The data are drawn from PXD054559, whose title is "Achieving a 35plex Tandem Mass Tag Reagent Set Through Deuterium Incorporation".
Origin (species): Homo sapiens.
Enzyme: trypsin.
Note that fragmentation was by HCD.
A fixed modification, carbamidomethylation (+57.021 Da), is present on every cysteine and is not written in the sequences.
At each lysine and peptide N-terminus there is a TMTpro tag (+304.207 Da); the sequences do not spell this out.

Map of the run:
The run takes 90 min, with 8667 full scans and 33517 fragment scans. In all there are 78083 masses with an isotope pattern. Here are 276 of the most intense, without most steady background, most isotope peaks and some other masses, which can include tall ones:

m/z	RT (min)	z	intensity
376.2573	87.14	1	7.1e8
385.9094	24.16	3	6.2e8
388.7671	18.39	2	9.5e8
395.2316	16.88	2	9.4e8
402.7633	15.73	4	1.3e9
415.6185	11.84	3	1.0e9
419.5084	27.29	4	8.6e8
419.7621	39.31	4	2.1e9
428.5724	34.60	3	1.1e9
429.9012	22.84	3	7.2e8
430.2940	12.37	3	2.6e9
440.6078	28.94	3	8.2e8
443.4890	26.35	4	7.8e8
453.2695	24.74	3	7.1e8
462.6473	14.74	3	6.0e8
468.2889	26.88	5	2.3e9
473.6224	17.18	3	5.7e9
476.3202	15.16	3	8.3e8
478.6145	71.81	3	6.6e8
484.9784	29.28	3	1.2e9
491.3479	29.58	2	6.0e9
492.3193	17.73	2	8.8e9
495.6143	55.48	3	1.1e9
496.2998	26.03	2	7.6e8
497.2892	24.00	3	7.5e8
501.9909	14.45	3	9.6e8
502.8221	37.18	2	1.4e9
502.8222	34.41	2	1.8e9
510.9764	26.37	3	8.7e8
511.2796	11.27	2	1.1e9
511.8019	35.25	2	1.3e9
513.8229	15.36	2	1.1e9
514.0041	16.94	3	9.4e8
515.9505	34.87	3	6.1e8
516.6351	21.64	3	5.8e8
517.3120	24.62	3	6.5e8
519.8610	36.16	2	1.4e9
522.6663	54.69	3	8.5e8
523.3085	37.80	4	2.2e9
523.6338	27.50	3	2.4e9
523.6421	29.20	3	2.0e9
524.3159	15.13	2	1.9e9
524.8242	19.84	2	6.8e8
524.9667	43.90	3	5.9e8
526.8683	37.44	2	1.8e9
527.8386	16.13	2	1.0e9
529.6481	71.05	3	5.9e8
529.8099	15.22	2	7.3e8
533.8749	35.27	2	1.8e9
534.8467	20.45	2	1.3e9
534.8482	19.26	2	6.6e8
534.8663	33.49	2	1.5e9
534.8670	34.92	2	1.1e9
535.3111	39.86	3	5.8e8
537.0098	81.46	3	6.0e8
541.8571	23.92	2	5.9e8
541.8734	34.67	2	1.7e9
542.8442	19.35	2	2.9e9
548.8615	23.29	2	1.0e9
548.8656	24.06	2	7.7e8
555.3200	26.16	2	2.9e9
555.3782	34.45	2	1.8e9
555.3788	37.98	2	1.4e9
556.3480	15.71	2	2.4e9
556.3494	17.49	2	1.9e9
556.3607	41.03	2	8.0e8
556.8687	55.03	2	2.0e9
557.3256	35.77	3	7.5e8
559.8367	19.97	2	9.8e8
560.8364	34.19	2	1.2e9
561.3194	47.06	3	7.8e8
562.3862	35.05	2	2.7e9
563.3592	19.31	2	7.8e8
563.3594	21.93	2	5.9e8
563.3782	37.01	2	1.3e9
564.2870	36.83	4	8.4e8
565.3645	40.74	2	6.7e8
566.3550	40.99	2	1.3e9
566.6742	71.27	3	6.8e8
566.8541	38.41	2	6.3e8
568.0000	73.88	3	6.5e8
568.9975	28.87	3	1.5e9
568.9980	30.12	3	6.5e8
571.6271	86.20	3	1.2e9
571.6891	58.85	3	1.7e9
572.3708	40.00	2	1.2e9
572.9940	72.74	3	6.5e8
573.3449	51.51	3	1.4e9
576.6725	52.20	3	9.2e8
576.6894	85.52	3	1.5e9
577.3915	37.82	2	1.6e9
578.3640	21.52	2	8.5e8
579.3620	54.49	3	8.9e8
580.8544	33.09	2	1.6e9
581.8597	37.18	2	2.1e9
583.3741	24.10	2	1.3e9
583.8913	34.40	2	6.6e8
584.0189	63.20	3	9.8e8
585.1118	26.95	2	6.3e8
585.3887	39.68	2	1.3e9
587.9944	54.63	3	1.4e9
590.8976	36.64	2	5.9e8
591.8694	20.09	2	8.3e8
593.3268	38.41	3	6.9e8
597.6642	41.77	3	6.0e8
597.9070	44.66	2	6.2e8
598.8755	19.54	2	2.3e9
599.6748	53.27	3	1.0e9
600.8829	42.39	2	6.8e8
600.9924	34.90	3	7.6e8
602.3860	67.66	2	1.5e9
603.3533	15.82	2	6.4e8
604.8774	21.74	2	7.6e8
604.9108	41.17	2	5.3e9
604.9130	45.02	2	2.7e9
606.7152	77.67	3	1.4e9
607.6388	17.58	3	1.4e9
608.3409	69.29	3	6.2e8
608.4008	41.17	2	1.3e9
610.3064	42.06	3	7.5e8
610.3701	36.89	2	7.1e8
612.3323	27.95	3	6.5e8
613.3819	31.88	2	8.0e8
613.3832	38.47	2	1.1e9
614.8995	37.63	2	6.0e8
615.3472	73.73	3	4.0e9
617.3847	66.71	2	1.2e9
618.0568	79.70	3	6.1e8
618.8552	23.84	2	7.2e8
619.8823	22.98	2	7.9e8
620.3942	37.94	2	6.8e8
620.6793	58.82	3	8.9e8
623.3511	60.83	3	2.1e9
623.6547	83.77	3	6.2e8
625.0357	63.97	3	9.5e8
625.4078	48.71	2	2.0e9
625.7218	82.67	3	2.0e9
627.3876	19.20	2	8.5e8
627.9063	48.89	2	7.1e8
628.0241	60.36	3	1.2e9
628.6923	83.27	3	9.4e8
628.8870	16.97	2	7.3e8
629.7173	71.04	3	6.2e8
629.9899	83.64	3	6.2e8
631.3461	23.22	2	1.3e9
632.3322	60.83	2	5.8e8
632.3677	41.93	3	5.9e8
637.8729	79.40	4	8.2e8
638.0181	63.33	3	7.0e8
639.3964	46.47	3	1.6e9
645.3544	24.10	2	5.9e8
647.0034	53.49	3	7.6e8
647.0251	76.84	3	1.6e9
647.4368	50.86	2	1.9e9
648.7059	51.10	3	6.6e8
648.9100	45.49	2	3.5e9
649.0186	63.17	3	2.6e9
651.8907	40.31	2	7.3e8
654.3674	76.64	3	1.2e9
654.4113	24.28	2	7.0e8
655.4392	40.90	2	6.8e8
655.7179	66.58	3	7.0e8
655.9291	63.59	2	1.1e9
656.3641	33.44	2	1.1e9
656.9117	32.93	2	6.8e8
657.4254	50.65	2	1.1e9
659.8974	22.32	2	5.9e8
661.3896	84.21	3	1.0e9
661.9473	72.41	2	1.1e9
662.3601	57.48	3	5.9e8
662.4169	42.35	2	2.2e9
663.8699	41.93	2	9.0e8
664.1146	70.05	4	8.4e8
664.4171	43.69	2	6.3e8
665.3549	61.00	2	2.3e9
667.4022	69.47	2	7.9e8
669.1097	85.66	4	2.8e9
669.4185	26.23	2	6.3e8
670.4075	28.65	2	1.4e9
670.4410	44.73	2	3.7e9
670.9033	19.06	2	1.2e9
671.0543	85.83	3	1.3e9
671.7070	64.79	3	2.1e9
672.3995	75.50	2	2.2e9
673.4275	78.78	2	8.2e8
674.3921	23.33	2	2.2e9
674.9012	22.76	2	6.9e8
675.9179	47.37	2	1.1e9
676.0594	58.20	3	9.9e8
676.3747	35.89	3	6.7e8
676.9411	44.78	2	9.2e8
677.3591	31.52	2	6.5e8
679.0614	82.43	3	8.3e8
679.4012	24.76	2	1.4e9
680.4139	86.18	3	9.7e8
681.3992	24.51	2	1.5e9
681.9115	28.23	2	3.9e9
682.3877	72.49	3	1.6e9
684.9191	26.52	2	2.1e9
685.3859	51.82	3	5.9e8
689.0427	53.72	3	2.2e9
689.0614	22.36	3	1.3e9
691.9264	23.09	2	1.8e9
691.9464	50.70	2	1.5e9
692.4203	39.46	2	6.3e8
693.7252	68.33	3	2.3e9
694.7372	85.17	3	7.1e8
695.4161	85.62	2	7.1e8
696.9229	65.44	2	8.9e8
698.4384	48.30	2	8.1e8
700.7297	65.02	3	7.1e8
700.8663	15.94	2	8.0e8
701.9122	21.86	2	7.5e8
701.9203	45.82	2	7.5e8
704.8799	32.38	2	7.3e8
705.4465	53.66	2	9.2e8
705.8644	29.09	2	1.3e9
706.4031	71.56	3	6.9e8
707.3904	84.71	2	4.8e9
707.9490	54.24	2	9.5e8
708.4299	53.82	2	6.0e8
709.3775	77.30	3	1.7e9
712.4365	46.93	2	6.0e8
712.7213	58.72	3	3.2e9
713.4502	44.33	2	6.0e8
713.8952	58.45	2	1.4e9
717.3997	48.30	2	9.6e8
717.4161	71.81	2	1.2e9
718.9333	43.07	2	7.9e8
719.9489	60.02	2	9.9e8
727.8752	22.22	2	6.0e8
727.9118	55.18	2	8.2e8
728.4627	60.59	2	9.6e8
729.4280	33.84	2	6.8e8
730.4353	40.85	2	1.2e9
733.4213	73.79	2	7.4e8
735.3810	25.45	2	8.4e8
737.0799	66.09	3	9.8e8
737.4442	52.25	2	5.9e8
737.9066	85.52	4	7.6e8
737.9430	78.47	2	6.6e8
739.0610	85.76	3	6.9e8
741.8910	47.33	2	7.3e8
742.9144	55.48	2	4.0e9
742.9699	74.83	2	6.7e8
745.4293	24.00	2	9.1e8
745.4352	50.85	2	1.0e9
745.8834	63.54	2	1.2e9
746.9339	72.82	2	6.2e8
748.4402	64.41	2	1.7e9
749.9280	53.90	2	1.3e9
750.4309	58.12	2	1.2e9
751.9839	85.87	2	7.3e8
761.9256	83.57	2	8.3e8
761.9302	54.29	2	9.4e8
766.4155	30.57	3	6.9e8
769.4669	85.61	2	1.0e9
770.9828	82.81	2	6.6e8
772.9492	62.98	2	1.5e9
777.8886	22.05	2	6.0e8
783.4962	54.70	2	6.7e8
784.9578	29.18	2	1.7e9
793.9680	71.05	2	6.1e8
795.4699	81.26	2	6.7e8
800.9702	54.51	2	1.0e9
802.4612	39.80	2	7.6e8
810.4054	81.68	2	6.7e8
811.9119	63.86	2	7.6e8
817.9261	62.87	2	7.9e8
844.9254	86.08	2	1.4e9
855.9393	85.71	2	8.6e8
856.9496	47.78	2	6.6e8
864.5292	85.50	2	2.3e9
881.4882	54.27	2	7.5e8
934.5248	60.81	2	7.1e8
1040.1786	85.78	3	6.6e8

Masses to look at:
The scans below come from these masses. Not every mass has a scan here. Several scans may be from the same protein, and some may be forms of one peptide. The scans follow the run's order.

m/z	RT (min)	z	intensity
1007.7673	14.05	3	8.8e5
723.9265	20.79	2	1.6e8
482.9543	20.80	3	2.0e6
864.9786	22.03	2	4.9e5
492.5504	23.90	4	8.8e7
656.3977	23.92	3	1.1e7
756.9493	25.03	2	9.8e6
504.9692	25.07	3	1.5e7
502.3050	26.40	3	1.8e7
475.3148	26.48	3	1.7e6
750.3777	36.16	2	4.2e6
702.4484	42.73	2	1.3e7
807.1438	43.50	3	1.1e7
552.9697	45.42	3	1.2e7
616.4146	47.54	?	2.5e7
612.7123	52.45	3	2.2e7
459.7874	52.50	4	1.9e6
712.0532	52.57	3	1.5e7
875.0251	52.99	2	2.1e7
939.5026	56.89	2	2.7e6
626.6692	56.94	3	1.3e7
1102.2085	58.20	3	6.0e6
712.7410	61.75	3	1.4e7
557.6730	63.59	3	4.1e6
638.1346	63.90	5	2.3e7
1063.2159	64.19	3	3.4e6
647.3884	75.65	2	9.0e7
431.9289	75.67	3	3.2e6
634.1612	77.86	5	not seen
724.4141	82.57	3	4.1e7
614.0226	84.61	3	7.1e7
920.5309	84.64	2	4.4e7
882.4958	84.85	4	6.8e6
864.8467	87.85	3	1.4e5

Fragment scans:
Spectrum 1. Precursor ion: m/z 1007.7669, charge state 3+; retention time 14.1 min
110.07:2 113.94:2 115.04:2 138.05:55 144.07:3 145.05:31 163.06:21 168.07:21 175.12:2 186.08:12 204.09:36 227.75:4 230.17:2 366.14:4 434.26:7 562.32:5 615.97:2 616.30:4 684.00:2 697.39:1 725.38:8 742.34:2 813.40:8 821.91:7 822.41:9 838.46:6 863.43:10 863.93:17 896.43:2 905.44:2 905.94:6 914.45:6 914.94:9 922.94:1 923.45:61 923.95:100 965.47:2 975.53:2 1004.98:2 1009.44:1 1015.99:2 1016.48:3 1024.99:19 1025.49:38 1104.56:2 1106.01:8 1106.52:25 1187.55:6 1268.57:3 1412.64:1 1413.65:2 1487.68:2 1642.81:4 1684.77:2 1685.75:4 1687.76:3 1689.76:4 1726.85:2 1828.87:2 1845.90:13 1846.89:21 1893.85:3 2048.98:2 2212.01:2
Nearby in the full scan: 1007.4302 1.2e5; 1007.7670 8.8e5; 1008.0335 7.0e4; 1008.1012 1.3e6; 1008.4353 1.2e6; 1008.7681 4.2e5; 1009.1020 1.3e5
Identified fragments:
ion	m/z
y1 +R	175.12
b1 +E	434.26
b2 +Q	562.32
b3 +Y	725.38
b4 +I	838.46
b5 +H	975.53
b6 +E	1104.56
a3	697.39
oxonium HexNAc fragment	138.05
oxonium HexNAc fragment	144.07
oxonium HexNAc-2H2O	168.07
oxonium HexNAc-H2O	186.08
oxonium HexNAc	204.09
oxonium HexHexNAc	366.14
Y1+++	615.97
Y0++	821.91
Y1++	923.45
Y2++	1024.99
Y3++	1106.01
Y0	1642.81
Y1	1845.90
Y2	2048.98
Imm-H	110.07
Y1+++ isotope	616.30
Y0++ isotope	822.41
Y1++ isotope	923.95
Y2++ isotope	1025.49
Y1 isotope	1846.89
Possible identities:
1. EQYIHEN[+1378.4757]YSR, 90%
From: Multifunctional procollagen lysine hydroxylase and glycosyltransferase LH3 (PLOD3, O60568)

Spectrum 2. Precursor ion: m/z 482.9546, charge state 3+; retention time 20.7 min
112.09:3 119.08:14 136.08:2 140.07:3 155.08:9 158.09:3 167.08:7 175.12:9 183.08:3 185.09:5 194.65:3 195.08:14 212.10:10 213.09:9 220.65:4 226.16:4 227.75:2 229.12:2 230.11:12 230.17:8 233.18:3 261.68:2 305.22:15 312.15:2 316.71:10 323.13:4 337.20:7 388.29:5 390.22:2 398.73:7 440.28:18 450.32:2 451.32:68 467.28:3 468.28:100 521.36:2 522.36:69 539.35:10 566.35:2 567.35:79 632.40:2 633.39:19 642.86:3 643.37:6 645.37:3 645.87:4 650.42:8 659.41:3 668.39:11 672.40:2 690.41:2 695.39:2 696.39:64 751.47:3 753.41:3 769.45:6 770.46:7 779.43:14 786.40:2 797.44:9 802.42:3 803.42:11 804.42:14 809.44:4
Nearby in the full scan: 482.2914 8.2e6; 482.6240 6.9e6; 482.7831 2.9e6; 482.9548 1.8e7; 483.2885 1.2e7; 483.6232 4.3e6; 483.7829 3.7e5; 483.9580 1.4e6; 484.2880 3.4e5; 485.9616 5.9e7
Identified fragments:
ion	m/z
y1 +K	451.32
y1++	226.16
y2 +A	522.36
y2++	261.68
y3 +Q	650.42
y4 +T	751.47
b1 +Y	468.28
b2 +V	567.35
b3 +E	696.39
b4 +T	797.44
y3-H2O	632.40
y3-NH3	633.39
b4-H2O	779.43
a1	440.28
a2	539.35
a3	668.39
int. TQ-H2O	212.10
int. VE	229.12
int. TQ	230.11
Imm-Y	136.08
tag ion	305.22
Possible identities:
1. YVETQAK, 99%
From: Eukaryotic translation initiation factor 3 subunit K (EIF3K, Q9UBQ5)

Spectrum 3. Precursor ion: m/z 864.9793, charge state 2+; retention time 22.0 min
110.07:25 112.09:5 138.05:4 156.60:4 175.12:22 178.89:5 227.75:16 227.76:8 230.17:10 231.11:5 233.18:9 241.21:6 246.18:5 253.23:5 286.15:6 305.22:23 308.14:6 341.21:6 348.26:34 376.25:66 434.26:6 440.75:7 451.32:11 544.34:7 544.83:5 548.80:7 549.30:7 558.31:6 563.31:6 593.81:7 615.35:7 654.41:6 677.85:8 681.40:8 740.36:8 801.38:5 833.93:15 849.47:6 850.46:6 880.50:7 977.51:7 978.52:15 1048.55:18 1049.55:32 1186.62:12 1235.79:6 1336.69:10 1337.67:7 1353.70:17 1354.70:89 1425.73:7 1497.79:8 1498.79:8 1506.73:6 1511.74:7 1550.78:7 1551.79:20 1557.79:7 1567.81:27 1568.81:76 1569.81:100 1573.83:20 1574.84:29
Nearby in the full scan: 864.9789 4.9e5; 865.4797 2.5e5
Identified fragments:
ion	m/z
y1 +R	175.12
y5	615.35
y7 +SF	849.47
y8 +Q	977.51
y9 +A	1048.55
y12 +PAH	1353.70
b1 +A	376.25
b3 +PA	544.34
b4 +H	681.40
b6 +AQ	880.50
b6++	440.75
y2-NH3	286.15
y12-NH3	1336.69
b8-H2O++	548.80
a1	348.26
Imm-H	110.07
Imm-R-NH3	112.09
b8-H2O++ isotope	549.30
Possible identities:
1. APAHAQSFLAQQR, 99%
From: Protein Hook homolog 2 (HOOK2, Q96ED9)

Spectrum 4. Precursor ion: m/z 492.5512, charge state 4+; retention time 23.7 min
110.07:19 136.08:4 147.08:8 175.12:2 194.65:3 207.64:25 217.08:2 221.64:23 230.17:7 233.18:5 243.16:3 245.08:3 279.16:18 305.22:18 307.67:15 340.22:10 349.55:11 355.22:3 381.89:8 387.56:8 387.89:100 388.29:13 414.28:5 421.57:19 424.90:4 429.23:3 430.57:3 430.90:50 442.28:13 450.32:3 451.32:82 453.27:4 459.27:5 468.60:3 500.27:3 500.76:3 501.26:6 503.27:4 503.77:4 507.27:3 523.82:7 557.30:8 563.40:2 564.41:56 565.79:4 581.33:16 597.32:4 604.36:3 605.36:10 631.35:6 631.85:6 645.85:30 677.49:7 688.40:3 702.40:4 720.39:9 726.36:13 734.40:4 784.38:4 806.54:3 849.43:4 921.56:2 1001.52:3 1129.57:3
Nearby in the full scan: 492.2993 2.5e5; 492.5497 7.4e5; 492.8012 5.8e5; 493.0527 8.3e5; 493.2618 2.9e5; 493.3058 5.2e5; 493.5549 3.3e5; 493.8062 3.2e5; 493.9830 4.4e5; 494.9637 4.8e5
Identified fragments:
ion	m/z
y1 +K	451.32
y2 +I	564.41
y3 +I	677.49
y4 +E	806.54
y5 +D	921.56
b1 +H	442.28
b1++	221.64
b2 +D	557.30
b2++	279.16
b3++ +G	307.67
b4++ +K	523.82
b4+++	349.55
b5++ +D	581.33
b5+++	387.89
b6++ +E	645.85
b6+++	430.90
b7++ +I	702.40
b7+++	468.60
a1	414.28
int. DE-CO	217.08
int. DE	245.08
int. DGK	605.36
int. DGKD	720.39
int. GKDE	734.40
Imm-H	110.07
tag ion	305.22
Possible identities:
1. HDGKDEIIK, 99%
From: Cytoplasmic FMR1-interacting protein 1 (CYFIP1, Q7L576)

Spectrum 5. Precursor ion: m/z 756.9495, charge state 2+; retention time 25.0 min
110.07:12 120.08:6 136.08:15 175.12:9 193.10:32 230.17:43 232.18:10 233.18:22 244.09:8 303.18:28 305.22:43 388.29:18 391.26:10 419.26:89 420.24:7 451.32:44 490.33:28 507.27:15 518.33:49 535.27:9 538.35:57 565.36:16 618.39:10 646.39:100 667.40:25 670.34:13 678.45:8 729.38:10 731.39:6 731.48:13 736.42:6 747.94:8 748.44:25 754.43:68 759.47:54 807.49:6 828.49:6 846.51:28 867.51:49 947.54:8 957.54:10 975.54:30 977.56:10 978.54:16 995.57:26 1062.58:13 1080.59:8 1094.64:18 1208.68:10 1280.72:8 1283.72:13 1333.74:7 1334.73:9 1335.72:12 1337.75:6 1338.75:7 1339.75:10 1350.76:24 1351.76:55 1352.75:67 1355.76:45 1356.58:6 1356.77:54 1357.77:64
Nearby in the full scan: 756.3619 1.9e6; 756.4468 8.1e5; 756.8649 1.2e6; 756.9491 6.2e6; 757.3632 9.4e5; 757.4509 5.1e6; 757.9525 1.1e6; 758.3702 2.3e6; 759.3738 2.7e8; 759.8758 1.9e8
Identified fragments:
ion	m/z
y1 +K	451.32
y2 +S	538.35
y3 +E	667.40
y4 +S	754.43
y5 +L	867.51
y6 +Q	995.57
y7 +V	1094.64
b1 +N	419.26
b2 +V	518.33
b3 +Q	646.39
b4 +L	759.47
b5 +S	846.51
b6 +E	975.54
b7 +S	1062.58
y4-H2O	736.42
y6-H2O	977.56
y6-NH3	978.54
b5-H2O	828.49
b6-H2O	957.54
a1	391.26
a2	490.33
a3	618.39
a4	731.48
precursor-H2O++	747.94
precursor-NH3++	748.44
tag ion	305.22
Possible identities:
1. NVQLSESK, 99%
From: Serine/threonine-protein kinase RIO1 (RIOK1, Q9BRS2)

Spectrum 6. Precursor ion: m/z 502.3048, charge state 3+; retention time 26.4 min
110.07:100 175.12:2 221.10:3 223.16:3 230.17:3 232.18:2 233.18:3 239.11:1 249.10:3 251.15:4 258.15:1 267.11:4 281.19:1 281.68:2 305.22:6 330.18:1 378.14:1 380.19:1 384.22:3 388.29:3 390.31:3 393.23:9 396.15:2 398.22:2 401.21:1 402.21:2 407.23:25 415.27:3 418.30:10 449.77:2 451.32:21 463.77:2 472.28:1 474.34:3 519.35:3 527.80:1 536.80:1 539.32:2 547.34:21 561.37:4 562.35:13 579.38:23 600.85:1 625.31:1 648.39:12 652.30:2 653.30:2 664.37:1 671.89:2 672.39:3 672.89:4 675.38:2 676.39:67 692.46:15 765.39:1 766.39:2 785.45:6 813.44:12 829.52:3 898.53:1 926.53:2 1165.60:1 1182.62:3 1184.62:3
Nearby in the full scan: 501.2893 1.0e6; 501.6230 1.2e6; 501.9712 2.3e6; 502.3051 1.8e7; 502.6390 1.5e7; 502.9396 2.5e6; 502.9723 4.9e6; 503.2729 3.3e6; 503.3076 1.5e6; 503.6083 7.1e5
Identified fragments:
ion	m/z
y1 +K	451.32
y2 +Q	579.38
y3 +L	692.46
y4 +H	829.52
y4++	415.27
b1 +L	418.30
b2 +E	547.34
b3 +E	676.39
b4 +H	813.44
b4++	407.23
b5 +L	926.53
b5++	463.77
b6++ +Q	527.80
y2-H2O	561.37
y2-NH3	562.35
y2-NH3++	281.68
b4-H2O++	398.22
a1	390.31
a2	519.35
a3	648.39
a4	785.45
a5	898.53
int. HL-CO	223.16
int. EH-CO	239.11
int. EH-H2O	249.10
int. HL	251.15
int. EH	267.11
int. EEH-H2O	378.14
int. EHL	380.19
int. EEH	396.15
Imm-H	110.07
tag ion	305.22
Possible identities:
1. LEEHLQK, 99%
From: Protein Hook homolog 2 (HOOK2, Q96ED9)

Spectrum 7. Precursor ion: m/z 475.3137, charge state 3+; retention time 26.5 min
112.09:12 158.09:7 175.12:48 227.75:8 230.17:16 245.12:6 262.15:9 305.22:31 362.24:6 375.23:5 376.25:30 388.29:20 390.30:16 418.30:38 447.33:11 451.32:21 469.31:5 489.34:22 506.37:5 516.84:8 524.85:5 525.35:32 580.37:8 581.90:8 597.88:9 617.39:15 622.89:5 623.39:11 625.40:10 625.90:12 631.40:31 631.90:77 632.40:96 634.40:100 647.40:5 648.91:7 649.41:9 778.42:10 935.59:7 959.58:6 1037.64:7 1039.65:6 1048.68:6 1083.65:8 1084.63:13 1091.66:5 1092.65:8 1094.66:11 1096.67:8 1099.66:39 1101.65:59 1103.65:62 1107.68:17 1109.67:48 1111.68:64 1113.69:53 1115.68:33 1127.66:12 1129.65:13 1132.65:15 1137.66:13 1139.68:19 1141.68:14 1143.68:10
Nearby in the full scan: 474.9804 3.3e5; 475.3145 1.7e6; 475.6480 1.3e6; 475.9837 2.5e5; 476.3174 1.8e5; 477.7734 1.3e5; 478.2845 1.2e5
Identified fragments:
ion	m/z
y1 +R	175.12
y2 +S	262.15
y3 +L	375.23
y5 +QK	935.59
y6 +L	1048.68
y6++	524.85
b1 +A	376.25
b2 +L	489.34
b3 +Q	617.39
b4++ +K	525.35
b5++ +L	581.90
b6++ +S	625.40
y1-NH3	158.09
y2-NH3	245.12
b4-NH3++	516.84
precursor-H2O+++	469.31
Imm-R-NH3	112.09
tag ion	305.22
Possible identities:
1. ALQKLSR, 99%
From: SR-related and CTD-associated factor 4 (SCAF4, O95104)

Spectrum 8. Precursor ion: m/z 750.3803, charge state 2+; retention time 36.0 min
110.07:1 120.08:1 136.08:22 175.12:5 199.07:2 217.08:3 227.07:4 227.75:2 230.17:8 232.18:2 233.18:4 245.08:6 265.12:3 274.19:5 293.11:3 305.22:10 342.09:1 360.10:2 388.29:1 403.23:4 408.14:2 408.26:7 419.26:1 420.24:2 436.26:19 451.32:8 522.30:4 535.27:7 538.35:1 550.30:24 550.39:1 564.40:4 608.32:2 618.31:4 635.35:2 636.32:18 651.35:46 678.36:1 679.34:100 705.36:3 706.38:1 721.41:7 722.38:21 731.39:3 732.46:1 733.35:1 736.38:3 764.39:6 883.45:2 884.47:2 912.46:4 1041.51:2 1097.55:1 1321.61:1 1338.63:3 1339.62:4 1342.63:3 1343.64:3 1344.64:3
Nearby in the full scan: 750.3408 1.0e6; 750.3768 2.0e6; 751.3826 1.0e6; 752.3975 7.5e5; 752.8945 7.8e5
Identified fragments:
ion	m/z
y1 +R	175.12
y2 +V	274.19
y3 +E	403.23
y6 +FVD	764.39
b1 +N	419.26
b4 +TTD	736.38
b5 +F	883.45
b7 +VD	1097.55
Imm-F	120.08
tag ion	305.22
Possible identities:
1. NTTDFVDEVR, 90%
From: Ribonuclease P protein subunit p38 (RPP38, P78345)

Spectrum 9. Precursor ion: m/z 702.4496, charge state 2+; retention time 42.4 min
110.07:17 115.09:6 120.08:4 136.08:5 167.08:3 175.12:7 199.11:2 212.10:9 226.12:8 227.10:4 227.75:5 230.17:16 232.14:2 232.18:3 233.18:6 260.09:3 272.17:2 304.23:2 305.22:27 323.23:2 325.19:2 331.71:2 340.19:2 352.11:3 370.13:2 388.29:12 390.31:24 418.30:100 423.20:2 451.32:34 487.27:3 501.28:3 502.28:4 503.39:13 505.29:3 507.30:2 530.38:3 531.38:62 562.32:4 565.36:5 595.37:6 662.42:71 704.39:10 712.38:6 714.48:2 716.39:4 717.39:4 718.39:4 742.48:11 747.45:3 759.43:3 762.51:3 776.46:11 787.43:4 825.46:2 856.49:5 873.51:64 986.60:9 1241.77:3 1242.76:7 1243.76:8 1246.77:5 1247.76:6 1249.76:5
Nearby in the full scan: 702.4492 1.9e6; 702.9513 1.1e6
Identified fragments:
ion	m/z
y1 +K	451.32
y2 +N	565.36
y3 +P	662.42
y4 +N	776.46
y5 +P	873.51
y6 +I	986.60
b1 +L	418.30
b2 +I	531.38
b4 +PN	742.48
y4-NH3	759.43
y5-NH3	856.49
a1	390.31
a2	503.39
a4	714.48
int. PN	212.10
int. IPN	325.19
int. PNPN	423.20
tag ion	305.22
Possible identities:
1. LIPNPNK, 99%
From: Ribonuclease P protein subunit p38 (RPP38, P78345)

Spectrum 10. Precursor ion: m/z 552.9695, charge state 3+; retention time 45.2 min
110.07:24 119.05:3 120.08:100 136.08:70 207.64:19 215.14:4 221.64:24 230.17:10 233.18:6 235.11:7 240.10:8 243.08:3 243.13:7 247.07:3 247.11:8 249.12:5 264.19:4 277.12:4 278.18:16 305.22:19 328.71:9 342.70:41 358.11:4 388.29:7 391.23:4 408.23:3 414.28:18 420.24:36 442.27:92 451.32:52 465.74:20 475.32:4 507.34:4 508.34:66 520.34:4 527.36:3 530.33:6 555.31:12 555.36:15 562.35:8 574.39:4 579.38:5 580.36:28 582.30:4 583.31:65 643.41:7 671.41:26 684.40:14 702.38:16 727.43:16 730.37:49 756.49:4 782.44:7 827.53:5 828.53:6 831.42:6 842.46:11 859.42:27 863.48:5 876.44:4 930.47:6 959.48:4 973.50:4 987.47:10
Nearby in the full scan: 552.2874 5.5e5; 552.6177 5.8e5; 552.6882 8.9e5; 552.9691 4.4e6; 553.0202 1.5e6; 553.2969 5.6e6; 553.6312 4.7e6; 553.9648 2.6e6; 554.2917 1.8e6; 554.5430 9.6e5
Identified fragments:
ion	m/z
y1 +K	451.32
y2 +E	580.36
y3 +F	727.43
y4 +D	842.46
y5 +M	973.50
b1 +H	442.27
b1++	221.64
b2 +L	555.36
b2++	278.18
b3 +E	684.40
b3++	342.70
b4++ +M	408.23
b5 +D	930.47
b5++	465.74
y2-H2O	562.35
a1	414.28
a2	527.36
int. LE-CO	215.14
int. LE	243.13
int. MD	247.07
int. FE-CO	249.12
int. FE	277.12
Imm-H	110.07
Imm-F	120.08
tag ion	305.22
Possible identities:
1. HLEMDFEK, 99%
From: Protein Hook homolog 2 (HOOK2, Q96ED9)

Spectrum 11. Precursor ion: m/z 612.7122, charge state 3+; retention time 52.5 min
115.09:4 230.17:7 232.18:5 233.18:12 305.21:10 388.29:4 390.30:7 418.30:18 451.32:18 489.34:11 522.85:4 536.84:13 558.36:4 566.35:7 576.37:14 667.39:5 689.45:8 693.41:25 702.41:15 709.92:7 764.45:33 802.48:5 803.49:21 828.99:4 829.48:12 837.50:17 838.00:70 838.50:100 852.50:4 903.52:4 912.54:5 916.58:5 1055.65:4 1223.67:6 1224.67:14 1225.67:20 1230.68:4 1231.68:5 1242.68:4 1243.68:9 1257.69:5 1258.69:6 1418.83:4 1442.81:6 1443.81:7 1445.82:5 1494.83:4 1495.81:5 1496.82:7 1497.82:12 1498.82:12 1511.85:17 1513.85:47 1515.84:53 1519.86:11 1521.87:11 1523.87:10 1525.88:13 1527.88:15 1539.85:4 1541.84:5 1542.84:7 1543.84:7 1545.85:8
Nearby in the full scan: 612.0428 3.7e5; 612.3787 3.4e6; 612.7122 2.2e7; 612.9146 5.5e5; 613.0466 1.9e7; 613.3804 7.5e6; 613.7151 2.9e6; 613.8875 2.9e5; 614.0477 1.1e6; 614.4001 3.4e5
Identified fragments:
ion	m/z
y1 +K	451.32
y2 +D	566.35
y3 +T	667.39
y4 +P	764.45
y10	1418.83
y10++	709.92
b1 +L	418.30
b2 +A	489.34
b3 +S	576.37
b4 +L	689.45
b5 +N	803.49
b6 +L	916.58
b7++ +R	536.84
b10++ +PTD	693.41
y5-NH3	903.52
b3-H2O	558.36
b7-NH3	1055.65
a1	390.30
tag ion	305.21
Possible identities:
1. LASLNLRPTDK, 99%
From: Protein Hook homolog 2 (HOOK2, Q96ED9)

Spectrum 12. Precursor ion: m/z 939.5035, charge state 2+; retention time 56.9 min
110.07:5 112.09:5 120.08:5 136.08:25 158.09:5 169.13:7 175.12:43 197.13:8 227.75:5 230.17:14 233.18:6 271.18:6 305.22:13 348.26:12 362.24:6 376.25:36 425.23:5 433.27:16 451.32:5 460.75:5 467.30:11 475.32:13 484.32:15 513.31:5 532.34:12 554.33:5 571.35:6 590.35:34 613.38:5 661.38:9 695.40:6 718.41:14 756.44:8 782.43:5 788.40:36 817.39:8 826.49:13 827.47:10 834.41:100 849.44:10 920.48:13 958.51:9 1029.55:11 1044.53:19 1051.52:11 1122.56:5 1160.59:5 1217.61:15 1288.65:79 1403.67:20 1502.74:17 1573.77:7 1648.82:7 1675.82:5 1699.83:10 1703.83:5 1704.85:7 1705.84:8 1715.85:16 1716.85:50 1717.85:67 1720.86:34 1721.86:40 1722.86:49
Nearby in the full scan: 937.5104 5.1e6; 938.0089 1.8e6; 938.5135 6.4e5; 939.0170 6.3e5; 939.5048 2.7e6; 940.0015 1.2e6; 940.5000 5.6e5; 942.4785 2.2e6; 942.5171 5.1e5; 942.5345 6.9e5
Identified fragments:
ion	m/z
y1 +R	175.12
y4 +PVL	484.32
y5 +S	571.35
y7 +GQ	756.44
y8 +A	827.47
y9 +M	958.51
y10 +A	1029.55
y11 +M	1160.59
y12 +G	1217.61
y13 +A	1288.65
y14 +D	1403.67
y15 +V	1502.74
b1 +A	376.25
b2 +V	475.32
b3 +D	590.35
b4 +A	661.38
b5 +G	718.41
b6 +M	849.44
b7 +A	920.48
b8 +M	1051.52
b9 +A	1122.56
y1-NH3	158.09
y2-NH3	271.18
y4-NH3	467.30
y5-NH3	554.33
b14-NH3	1573.77
a1	348.26
int. PV-CO	169.13
int. PV	197.13
Imm-R-NH3	112.09
tag ion	305.22
Possible identities:
1. AVDAGMAMAGQSPVLR, 99%
From: Polypyrimidine tract-binding protein 1 (PTBP1, P26599)

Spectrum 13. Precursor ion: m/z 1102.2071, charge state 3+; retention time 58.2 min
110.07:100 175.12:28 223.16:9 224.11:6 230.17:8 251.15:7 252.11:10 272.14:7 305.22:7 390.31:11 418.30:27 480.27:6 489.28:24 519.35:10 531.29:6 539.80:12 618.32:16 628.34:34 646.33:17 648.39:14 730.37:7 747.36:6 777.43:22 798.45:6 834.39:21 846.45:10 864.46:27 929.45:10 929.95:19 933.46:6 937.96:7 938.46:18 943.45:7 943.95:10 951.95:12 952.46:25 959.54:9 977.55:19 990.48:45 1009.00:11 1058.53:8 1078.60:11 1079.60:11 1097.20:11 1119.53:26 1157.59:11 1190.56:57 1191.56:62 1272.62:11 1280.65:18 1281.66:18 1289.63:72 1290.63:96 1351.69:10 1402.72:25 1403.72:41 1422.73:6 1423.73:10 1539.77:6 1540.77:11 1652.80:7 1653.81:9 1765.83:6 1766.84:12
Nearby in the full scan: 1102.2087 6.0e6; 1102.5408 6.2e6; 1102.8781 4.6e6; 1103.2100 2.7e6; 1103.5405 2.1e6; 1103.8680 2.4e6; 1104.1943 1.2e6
Identified fragments:
ion	m/z
y1 +R	175.12
y4 +SLN	489.28
y5 +E	618.32
y6 +E	747.36
y7 +S	834.39
y8 +V	933.46
y9 +G	990.48
y10 +E	1119.53
y11 +A	1190.56
y12 +V	1289.63
y13 +I	1402.72
y14 +H	1539.77
y15 +N	1653.81
b1 +L	418.30
b2 +T	519.35
b3 +E	648.39
b4 +E	777.43
b5 +S	864.46
b6 +L	977.55
b7 +T	1078.60
b9 +SD	1280.65
b10 +A	1351.69
b11 +A	1422.73
b14 +NDN	1765.83
b15++ +H	951.95
y2-NH3	272.14
y12-NH3	1272.62
b5-H2O	846.45
b6-H2O	959.54
b15-NH3++	943.45
a1	390.31
int. HI-CO	223.16
int. NH-CO	224.11
int. HI	251.15
int. NH	252.11
Imm-H	110.07
tag ion	305.22
b15-NH3++ isotope	943.95
b15++ isotope	952.46
b7 isotope	1079.60
y11 isotope	1191.56
b9 isotope	1281.66
y12 isotope	1290.63
y13 isotope	1403.72
b11 isotope	1423.73
b14 isotope	1766.84
Possible identities:
1. LTEESLTSDAANDNHIVAEGVSEESLNR, 99%
From: Tetratricopeptide repeat protein 39C (TTC39C, Q8N584)

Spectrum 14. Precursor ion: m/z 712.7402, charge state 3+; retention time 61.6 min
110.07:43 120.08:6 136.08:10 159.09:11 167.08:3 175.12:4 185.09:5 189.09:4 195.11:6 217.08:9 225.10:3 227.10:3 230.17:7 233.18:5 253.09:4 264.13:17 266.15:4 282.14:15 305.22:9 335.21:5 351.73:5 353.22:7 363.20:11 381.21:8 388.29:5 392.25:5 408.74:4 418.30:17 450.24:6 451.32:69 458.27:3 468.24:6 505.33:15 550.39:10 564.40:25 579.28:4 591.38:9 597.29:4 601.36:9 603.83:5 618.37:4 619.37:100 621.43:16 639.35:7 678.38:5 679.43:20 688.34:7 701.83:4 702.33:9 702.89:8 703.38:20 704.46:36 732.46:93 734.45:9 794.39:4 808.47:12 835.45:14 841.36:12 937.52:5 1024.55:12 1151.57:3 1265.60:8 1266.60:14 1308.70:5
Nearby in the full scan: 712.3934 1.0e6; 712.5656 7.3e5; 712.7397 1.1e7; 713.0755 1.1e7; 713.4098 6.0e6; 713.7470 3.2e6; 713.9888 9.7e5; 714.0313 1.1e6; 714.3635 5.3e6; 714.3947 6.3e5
Identified fragments:
ion	m/z
y1 +K	451.32
y2 +L	564.40
y3 +D	679.43
y4 +E	808.47
y5 +E	937.52
y6 +S	1024.55
y10++	702.89
b1 +L	418.30
b2 +S	505.33
b3 +N	619.37
b4 +I	732.46
b3-H2O	601.36
a3	591.38
a4	704.46
int. PS-H2O	167.08
int. PS	185.09
int. SE-CO	189.09
int. PP	195.11
int. SE	217.08
int. PPS-H2O	264.13
int. PPS	282.14
int. PPSV	381.21
int. PPSVS	468.24
int. PPSVSE	597.29
tag ion	305.22
Possible identities:
1. LSNIPPSVSEEDLK, 99%
From: Polypyrimidine tract-binding protein 1 (PTBP1, P26599)

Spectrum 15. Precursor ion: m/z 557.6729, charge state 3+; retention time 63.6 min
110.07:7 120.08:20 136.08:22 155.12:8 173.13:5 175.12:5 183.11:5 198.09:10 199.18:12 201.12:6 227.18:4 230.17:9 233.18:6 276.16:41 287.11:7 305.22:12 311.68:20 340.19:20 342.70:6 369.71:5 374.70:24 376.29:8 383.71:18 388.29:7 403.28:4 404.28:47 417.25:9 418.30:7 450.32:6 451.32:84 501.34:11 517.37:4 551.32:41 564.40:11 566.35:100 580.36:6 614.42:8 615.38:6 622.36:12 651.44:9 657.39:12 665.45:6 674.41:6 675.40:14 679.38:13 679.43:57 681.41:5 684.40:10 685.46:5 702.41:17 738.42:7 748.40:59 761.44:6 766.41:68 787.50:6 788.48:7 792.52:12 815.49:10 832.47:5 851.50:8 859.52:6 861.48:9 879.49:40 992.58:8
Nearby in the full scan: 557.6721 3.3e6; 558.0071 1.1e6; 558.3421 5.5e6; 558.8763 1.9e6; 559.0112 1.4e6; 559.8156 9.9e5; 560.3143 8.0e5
Identified fragments:
ion	m/z
y1 +K	451.32
y2 +D	566.35
y3 +L	679.43
y4 +L	792.52
b1 +V	404.28
b2 +M[+15.9949]	551.32
b3 +A	622.36
b4 +G	679.38
b5 +S	766.41
b6 +L	879.49
b7 +L	992.58
b4-CH4SO	615.38
b5-CH4SO	702.41
b5-H2O	748.40
b6-CH4SO	815.49
b6-H2O	861.48
a1	376.29
a5	738.42
a6	851.50
int. SL-CO	173.13
int. SL-H2O	183.11
int. LL-CO	199.18
int. SL	201.12
int. LL	227.18
tag ion	305.22
Possible identities:
1. VM[+15.9949]AGSLLLDK, 99%
From: Cytoplasmic FMR1-interacting protein 1 (CYFIP1, Q7L576)

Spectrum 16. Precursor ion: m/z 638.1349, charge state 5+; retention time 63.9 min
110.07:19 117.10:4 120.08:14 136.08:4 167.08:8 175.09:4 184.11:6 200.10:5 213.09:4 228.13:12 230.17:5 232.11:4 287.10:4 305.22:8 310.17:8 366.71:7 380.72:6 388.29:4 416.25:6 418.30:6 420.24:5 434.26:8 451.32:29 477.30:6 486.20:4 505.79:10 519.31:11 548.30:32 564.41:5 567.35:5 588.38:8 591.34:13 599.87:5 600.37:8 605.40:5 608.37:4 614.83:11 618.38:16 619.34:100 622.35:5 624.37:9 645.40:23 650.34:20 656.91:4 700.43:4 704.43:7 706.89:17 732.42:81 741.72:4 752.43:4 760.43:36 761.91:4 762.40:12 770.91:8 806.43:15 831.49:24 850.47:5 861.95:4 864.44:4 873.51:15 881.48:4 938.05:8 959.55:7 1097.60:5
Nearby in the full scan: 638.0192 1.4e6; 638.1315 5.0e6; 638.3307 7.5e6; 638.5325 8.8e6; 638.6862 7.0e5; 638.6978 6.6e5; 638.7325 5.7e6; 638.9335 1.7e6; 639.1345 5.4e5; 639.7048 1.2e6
Identified fragments:
ion	m/z
y1 +K	451.32
y2 +H	588.38
y3 +G	645.40
y4 +N[+0.9840]	760.43
y4++	380.72
y5 +L	873.51
y6++ +H	505.79
y7 +S	1097.60
y8++ +M	614.83
y9++ +A	650.34
y10++ +L	706.89
y11++ +Q	770.91
y12++ +A	806.43
b1 +E	434.26
b2 +N	548.30
b3 +A	619.34
b4 +L	732.42
b5 +V	831.49
b6 +Q	959.55
y11-H2O++	761.91
y11-NH3++	762.40
y13-NH3++	861.95
a3	591.34
a4	704.43
int. QA	200.10
int. VQ	228.13
int. DGN	287.10
Imm-H	110.07
tag ion	305.22
Possible identities:
1. ENALVQMADGNQAQLAMSHLN[+0.9840]GHK, 99%
From: Polypyrimidine tract-binding protein 1 (PTBP1, P26599)

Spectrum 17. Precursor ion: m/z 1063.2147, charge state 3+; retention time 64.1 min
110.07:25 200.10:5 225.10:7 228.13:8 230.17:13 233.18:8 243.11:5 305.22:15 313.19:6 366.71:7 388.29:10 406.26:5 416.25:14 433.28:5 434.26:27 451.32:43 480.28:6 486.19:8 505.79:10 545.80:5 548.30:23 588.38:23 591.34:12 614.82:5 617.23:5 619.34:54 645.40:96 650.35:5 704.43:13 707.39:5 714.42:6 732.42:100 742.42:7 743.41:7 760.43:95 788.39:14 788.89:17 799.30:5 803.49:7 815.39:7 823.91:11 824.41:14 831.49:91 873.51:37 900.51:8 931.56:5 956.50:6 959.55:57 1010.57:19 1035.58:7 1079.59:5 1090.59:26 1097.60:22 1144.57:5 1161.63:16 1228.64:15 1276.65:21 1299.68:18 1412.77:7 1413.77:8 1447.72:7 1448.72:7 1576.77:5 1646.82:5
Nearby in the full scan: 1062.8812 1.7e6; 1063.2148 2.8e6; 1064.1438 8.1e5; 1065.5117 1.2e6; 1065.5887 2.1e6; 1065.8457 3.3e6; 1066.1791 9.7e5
Identified fragments:
ion	m/z
y1 +K	451.32
y2 +H	588.38
y3 +G	645.40
y4 +N[+0.9840]	760.43
y5 +L	873.51
y6 +H	1010.57
y6++	505.79
y7 +S	1097.60
y8 +M	1228.64
y8++	614.82
y9 +A	1299.68
y9++	650.35
y10 +L	1412.77
b1 +E	434.26
b2 +N	548.30
b3 +A	619.34
b4 +L	732.42
b5 +V	831.49
b6 +Q	959.55
b7 +M	1090.59
b8 +A	1161.63
b9 +D	1276.65
b11 +GN	1447.72
b13 +QA	1646.82
y4-H2O	742.42
y7-H2O	1079.59
a1	406.26
a3	591.34
a4	704.43
a5	803.49
a6	931.56
int. QA	200.10
int. SH	225.10
int. VQ	228.13
int. NQ	243.11
int. AQL	313.19
Imm-H	110.07
tag ion	305.22
y10 isotope	1413.77
b11 isotope	1448.72
Possible identities:
1. ENALVQMADGNQAQLAMSHLN[+0.9840]GHK selected as M+1, 90%
From: Polypyrimidine tract-binding protein 1 (PTBP1, P26599)

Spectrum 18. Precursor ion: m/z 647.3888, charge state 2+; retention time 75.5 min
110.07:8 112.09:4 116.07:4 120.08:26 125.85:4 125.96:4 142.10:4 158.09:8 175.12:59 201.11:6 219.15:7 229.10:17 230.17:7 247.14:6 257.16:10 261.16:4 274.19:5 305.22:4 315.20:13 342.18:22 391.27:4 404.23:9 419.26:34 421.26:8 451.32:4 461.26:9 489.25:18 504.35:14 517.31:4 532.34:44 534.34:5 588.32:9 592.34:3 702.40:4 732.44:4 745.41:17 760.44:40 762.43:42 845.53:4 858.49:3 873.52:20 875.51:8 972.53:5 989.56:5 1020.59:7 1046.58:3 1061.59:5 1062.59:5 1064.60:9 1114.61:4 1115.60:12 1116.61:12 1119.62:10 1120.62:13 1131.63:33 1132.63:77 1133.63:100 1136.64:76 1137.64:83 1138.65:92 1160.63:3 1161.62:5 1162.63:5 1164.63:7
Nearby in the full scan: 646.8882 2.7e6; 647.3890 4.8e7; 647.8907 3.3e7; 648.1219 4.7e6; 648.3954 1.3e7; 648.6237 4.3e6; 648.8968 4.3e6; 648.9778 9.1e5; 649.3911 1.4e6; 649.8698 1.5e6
Identified fragments:
ion	m/z
y1 +R	175.12
y2 +V	274.19
y3 +F	421.26
y4 +L	534.34
y6 +PM	762.43
y7 +I	875.51
b1 +N	419.26
b2 +I	532.34
b4 +PM	760.44
b5 +L	873.52
b6 +F	1020.59
y1-NH3	158.09
y2-NH3	257.16
y3-NH3	404.23
y4-NH3	517.31
y6-NH3	745.41
y7-NH3	858.49
a1	391.27
a2	504.35
a4	732.44
a5	845.53
int. IPM	342.18
int. PMLF	489.25
int. PMLFV	588.32
Imm-R-NH3	112.09
Imm-F	120.08
tag ion	305.22
Possible identities:
1. NIPMLFVR, 99%
From: U6 snRNA-associated Sm-like protein LSm3 (LSM3, P62310)

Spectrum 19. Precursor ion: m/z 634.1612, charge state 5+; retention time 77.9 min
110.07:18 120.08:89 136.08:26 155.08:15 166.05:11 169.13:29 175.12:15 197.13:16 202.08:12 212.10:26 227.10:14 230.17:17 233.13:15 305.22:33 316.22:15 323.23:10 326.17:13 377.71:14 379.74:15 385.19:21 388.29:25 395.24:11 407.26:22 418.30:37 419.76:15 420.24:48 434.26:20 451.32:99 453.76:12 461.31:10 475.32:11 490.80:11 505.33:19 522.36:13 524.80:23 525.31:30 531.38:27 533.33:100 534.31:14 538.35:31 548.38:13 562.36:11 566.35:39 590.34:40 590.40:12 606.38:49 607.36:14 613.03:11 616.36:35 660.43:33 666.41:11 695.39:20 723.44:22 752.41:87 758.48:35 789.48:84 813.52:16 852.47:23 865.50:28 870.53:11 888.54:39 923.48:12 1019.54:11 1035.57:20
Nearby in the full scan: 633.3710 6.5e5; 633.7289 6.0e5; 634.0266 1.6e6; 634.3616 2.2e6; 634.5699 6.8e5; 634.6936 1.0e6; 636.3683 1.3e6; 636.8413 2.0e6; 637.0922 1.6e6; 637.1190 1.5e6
Identified fragments:
ion	m/z
y1 +K	451.32
y2 +S	538.35
y4 +GA	666.41
y5 +G	723.44
y6 +E	852.47
y8++ +PV	524.80
b1 +L	418.30
b2 +G	475.32
b7-H2O	1019.54
a3	607.36
int. PEV	326.17
int. PEVK	758.48
Imm-F	120.08
tag ion	305.22
Possible identities:
1. LGCPGFTLPEVKPNPVEGGASK, 90%
From: Glutamate--cysteine ligase catalytic subunit (GCLC, P48506)

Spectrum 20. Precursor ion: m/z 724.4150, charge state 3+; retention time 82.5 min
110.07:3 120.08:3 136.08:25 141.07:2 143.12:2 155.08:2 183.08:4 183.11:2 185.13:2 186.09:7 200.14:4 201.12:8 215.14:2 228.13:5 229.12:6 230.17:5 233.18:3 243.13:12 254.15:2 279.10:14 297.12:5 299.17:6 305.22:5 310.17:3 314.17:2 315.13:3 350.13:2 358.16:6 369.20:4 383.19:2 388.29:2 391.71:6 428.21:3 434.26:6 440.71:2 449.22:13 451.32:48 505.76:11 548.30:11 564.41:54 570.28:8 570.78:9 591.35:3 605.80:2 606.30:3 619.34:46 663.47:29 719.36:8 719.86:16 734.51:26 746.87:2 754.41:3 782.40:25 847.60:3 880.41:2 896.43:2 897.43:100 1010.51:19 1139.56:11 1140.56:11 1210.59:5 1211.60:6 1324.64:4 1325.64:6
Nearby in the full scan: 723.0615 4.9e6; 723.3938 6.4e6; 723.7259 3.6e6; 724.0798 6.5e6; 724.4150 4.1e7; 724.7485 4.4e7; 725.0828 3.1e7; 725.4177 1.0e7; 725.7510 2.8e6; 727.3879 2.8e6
Identified fragments:
ion	m/z
y1 +K	451.32
y2 +L	564.41
y3 +V	663.47
y4 +A	734.51
y5 +L	847.60
b1 +E	434.26
b2 +N	548.30
b3 +A	619.34
b4 +Y	782.40
b5 +D	897.43
b6 +L	1010.51
b7 +E	1139.56
b8 +A	1210.59
b9 +N	1324.64
b5-NH3	880.41
a3	591.35
a4	754.41
int. LA	185.13
int. NA	186.09
int. NL-CO	200.14
int. DL-CO	201.12
int. LE-CO	215.14
int. NL	228.13
int. DL	229.12
int. LE	243.13
int. YD	279.10
int. EAN-H2O	297.12
int. ANL	299.17
int. LEA	314.17
int. EAN	315.13
int. AYD	350.13
int. DLE	358.16
int. LEAN	428.21
Imm-Y	136.08
tag ion	305.22
b7 isotope	1140.56
b8 isotope	1211.60
b9 isotope	1325.64
Possible identities:
1. ENAYDLEANLAVLK, 99%
From: Eukaryotic translation initiation factor 3 subunit K (EIF3K, Q9UBQ5)

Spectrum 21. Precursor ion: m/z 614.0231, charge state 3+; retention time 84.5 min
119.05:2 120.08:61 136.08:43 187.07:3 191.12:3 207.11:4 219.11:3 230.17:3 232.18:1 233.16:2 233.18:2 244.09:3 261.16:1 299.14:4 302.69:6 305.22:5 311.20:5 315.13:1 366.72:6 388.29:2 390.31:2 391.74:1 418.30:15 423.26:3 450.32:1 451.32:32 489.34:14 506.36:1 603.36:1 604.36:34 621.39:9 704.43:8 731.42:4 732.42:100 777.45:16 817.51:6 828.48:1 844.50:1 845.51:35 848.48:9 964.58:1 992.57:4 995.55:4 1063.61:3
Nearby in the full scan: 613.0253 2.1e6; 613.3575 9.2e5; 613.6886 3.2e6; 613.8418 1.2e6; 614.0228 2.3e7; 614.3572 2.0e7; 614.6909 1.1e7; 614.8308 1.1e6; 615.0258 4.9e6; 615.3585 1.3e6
Identified fragments:
ion	m/z
y1 +K	451.32
y3 +YY	777.45
y4 +A	848.48
y5 +F	995.55
b1 +L	418.30
b2 +A	489.34
b3 +D	604.36
b4 +Q	732.42
b5 +I	845.51
b6 +F	992.57
b7 +A	1063.61
b5-NH3	828.48
a1	390.31
a4	704.43
a5	817.51
a6	964.58
int. AD	187.07
int. FA-CO	191.12
int. FA	219.11
int. IF-CO	233.16
int. DQ	244.09
int. IF	261.16
int. ADQ	315.13
Imm-F	120.08
Imm-Y	136.08
tag ion	305.22
Possible identities:
1. LADQIFAYYK, 99%
From: Cytoplasmic FMR1-interacting protein 1 (CYFIP1, Q7L576) (or a close relative)

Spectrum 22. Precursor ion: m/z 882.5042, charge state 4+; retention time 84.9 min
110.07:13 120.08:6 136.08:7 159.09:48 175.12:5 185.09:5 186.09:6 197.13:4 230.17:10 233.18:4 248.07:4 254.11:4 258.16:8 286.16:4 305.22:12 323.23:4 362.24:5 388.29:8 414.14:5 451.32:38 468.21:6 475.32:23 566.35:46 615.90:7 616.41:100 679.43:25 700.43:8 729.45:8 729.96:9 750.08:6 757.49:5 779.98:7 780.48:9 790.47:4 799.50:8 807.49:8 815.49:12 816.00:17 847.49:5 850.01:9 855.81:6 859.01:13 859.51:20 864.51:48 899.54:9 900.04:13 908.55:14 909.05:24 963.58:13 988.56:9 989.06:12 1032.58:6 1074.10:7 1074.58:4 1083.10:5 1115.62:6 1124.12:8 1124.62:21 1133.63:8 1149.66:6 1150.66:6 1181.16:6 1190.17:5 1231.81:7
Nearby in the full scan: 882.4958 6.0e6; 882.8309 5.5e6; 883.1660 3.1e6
Identified fragments:
ion	m/z
y1 +K	451.32
y2 +D	566.35
y3 +L	679.43
y4 +Q	807.49
y5 +G	864.51
y6 +V	963.58
y7 +W	1149.66
b1 +G	362.24
b2 +L	475.32
b4 +PQ	700.43
b5 +V	799.50
b6 +K	1231.81
b6++	616.41
b8++ +PE	729.45
b9++ +T	779.98
b10++ +A	815.49
b11++ +S	859.01
b12++ +V	908.55
b13++ +C	988.56
y4-NH3	790.47
y5-NH3	847.49
b11-H2O++	850.01
b12-H2O++	899.54
b12-NH3++	900.04
b15-NH3++	1074.10
b16-H2O++	1124.12
b16-NH3++	1124.62
b17-NH3++	1181.16
int. GQ	186.09
int. CS	248.07
int. WV-CO	258.16
int. WV	286.16
int. PQVK	757.49
Imm-W	159.09
tag ion	305.22
b8++ isotope	729.96
b9++ isotope	780.48
b10++ isotope	816.00
b11++ isotope	859.51
b12++ isotope	909.05
b13++ isotope	989.06
y7 isotope	1150.66
Possible identities:
1. GLPQVKPETASVCSTTLWVGQLDK, 99%
From: SR-related and CTD-associated factor 4 (SCAF4, O95104)

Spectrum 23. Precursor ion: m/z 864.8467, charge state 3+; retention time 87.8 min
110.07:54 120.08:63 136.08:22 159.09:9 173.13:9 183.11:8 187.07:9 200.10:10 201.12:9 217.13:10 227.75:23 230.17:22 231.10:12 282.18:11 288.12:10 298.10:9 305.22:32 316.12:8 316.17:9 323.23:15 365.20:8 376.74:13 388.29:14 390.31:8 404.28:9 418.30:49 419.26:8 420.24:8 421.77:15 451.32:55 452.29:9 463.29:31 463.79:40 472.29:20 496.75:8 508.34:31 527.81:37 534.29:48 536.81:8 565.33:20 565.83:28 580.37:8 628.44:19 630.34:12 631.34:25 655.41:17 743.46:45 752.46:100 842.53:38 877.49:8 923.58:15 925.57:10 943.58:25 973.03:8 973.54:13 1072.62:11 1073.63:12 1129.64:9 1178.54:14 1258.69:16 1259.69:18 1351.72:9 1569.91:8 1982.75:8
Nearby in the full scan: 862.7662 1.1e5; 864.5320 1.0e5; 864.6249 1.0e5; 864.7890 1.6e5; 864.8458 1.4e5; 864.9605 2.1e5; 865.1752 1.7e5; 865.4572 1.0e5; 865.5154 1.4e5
Identified fragments:
ion	m/z
y1 +K	451.32
y2 +G	508.34
y3 +F	655.41
y4 +P	752.46
y4++	376.74
b1 +L	418.30
b3 +PI	628.44
b4 +D	743.46
b5 +V	842.53
b6 +T	943.58
b7 +E	1072.62
b8 +G	1129.64
b9 +E	1258.69
b6-H2O	925.57
a1	390.31
int. VT-CO	173.13
int. VT-H2O	183.11
int. EG	187.07
int. VT	201.12
int. TE	231.10
int. TEG	288.12
int. EGE-H2O	298.10
int. EGE	316.12
Imm-F	120.08
tag ion	305.22
b7 isotope	1073.63
b9 isotope	1259.69
Possible identities:
1. LPIDVTEGEVISLGLPFGK, 99%
From: Polypyrimidine tract-binding protein 1 (PTBP1, P26599)

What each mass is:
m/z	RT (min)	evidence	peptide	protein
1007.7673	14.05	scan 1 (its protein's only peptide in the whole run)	EQYIHEN[+1378.4757]YSR	PLOD3 (rests on one peptide)
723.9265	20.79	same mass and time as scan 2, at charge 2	YVETQAK	EIF3K
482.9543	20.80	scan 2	YVETQAK	EIF3K
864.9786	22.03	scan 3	APAHAQSFLAQQR	HOOK2
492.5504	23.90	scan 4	HDGKDEIIK	CYFIP1
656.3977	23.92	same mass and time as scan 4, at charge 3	HDGKDEIIK	CYFIP1
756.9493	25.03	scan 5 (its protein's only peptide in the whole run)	NVQLSESK	RIOK1 (rests on one peptide)
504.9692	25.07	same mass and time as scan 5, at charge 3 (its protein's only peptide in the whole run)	NVQLSESK	RIOK1 (rests on one peptide)
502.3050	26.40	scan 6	LEEHLQK	HOOK2
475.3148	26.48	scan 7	ALQKLSR	SCAF4
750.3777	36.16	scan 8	NTTDFVDEVR	RPP38
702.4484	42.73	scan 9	LIPNPNK	RPP38
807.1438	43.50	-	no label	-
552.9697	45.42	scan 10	HLEMDFEK	HOOK2
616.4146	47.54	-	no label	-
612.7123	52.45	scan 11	LASLNLRPTDK	HOOK2
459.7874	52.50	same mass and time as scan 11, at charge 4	LASLNLRPTDK	HOOK2
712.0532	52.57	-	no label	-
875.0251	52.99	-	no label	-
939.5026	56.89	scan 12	AVDAGMAMAGQSPVLR	PTBP1
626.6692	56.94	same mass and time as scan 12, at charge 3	AVDAGMAMAGQSPVLR	PTBP1
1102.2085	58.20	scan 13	LTEESLTSDAANDNHIVAEGVSEESLNR	TTC39C
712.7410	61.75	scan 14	LSNIPPSVSEEDLK	PTBP1
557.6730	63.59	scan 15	VM[+15.9949]AGSLLLDK	CYFIP1
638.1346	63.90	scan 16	ENALVQMADGNQAQLAMSHLN[+0.9840]GHK	PTBP1
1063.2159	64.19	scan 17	ENALVQMADGNQAQLAMSHLN[+0.9840]GHK selected as M+1	PTBP1
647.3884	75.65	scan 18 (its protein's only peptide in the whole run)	NIPMLFVR	LSM3 (rests on one peptide)
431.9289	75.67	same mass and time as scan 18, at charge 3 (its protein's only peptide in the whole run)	NIPMLFVR	LSM3 (rests on one peptide)
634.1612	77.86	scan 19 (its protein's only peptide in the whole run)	LGCPGFTLPEVKPNPVEGGASK	GCLC (rests on one peptide)
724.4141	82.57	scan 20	ENAYDLEANLAVLK	EIF3K
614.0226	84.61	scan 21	LADQIFAYYK	CYFIP1 (or a close relative)
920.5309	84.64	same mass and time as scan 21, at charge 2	LADQIFAYYK	CYFIP1 (or a close relative)
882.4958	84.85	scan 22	GLPQVKPETASVCSTTLWVGQLDK	SCAF4
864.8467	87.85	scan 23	LPIDVTEGEVISLGLPFGK	PTBP1

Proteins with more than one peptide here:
- Scans 2 and 20: 2 peptides of Eukaryotic translation initiation factor 3 subunit K (EIF3K, Q9UBQ5). These scans cover residues 32-52 of its 218 residues.
- Scans 3, 6, 10 and 11: 4 peptides of Protein Hook homolog 2 (HOOK2, Q96ED9). These scans cover residues 543-549, 644-651, 683-695 and 708-718 of its 719 residues.
- Scans 4, 15 and 21: 3 peptides of Cytoplasmic FMR1-interacting protein 1 (CYFIP1, Q7L576). These scans cover residues 706-725 and 1189-1197 of its 1253 residues. 1 of the peptides could also come from a close relative.
- Scans 7 and 22: 2 peptides of SR-related and CTD-associated factor 4 (SCAF4, O95104). These scans cover residues 494-517 and 559-565 of its 1147 residues.
- Scans 8 and 9: 2 peptides of Ribonuclease P protein subunit p38 (RPP38, P78345). These scans cover residues 185-194 and 264-270 of its 283 residues.
- Scans 12, 14, 16, 17 and 23: 4 peptides of Polypyrimidine tract-binding protein 1 (PTBP1, P26599). These scans cover residues 66-84, 170-185, 401-424 and 484-497 of its 557 residues.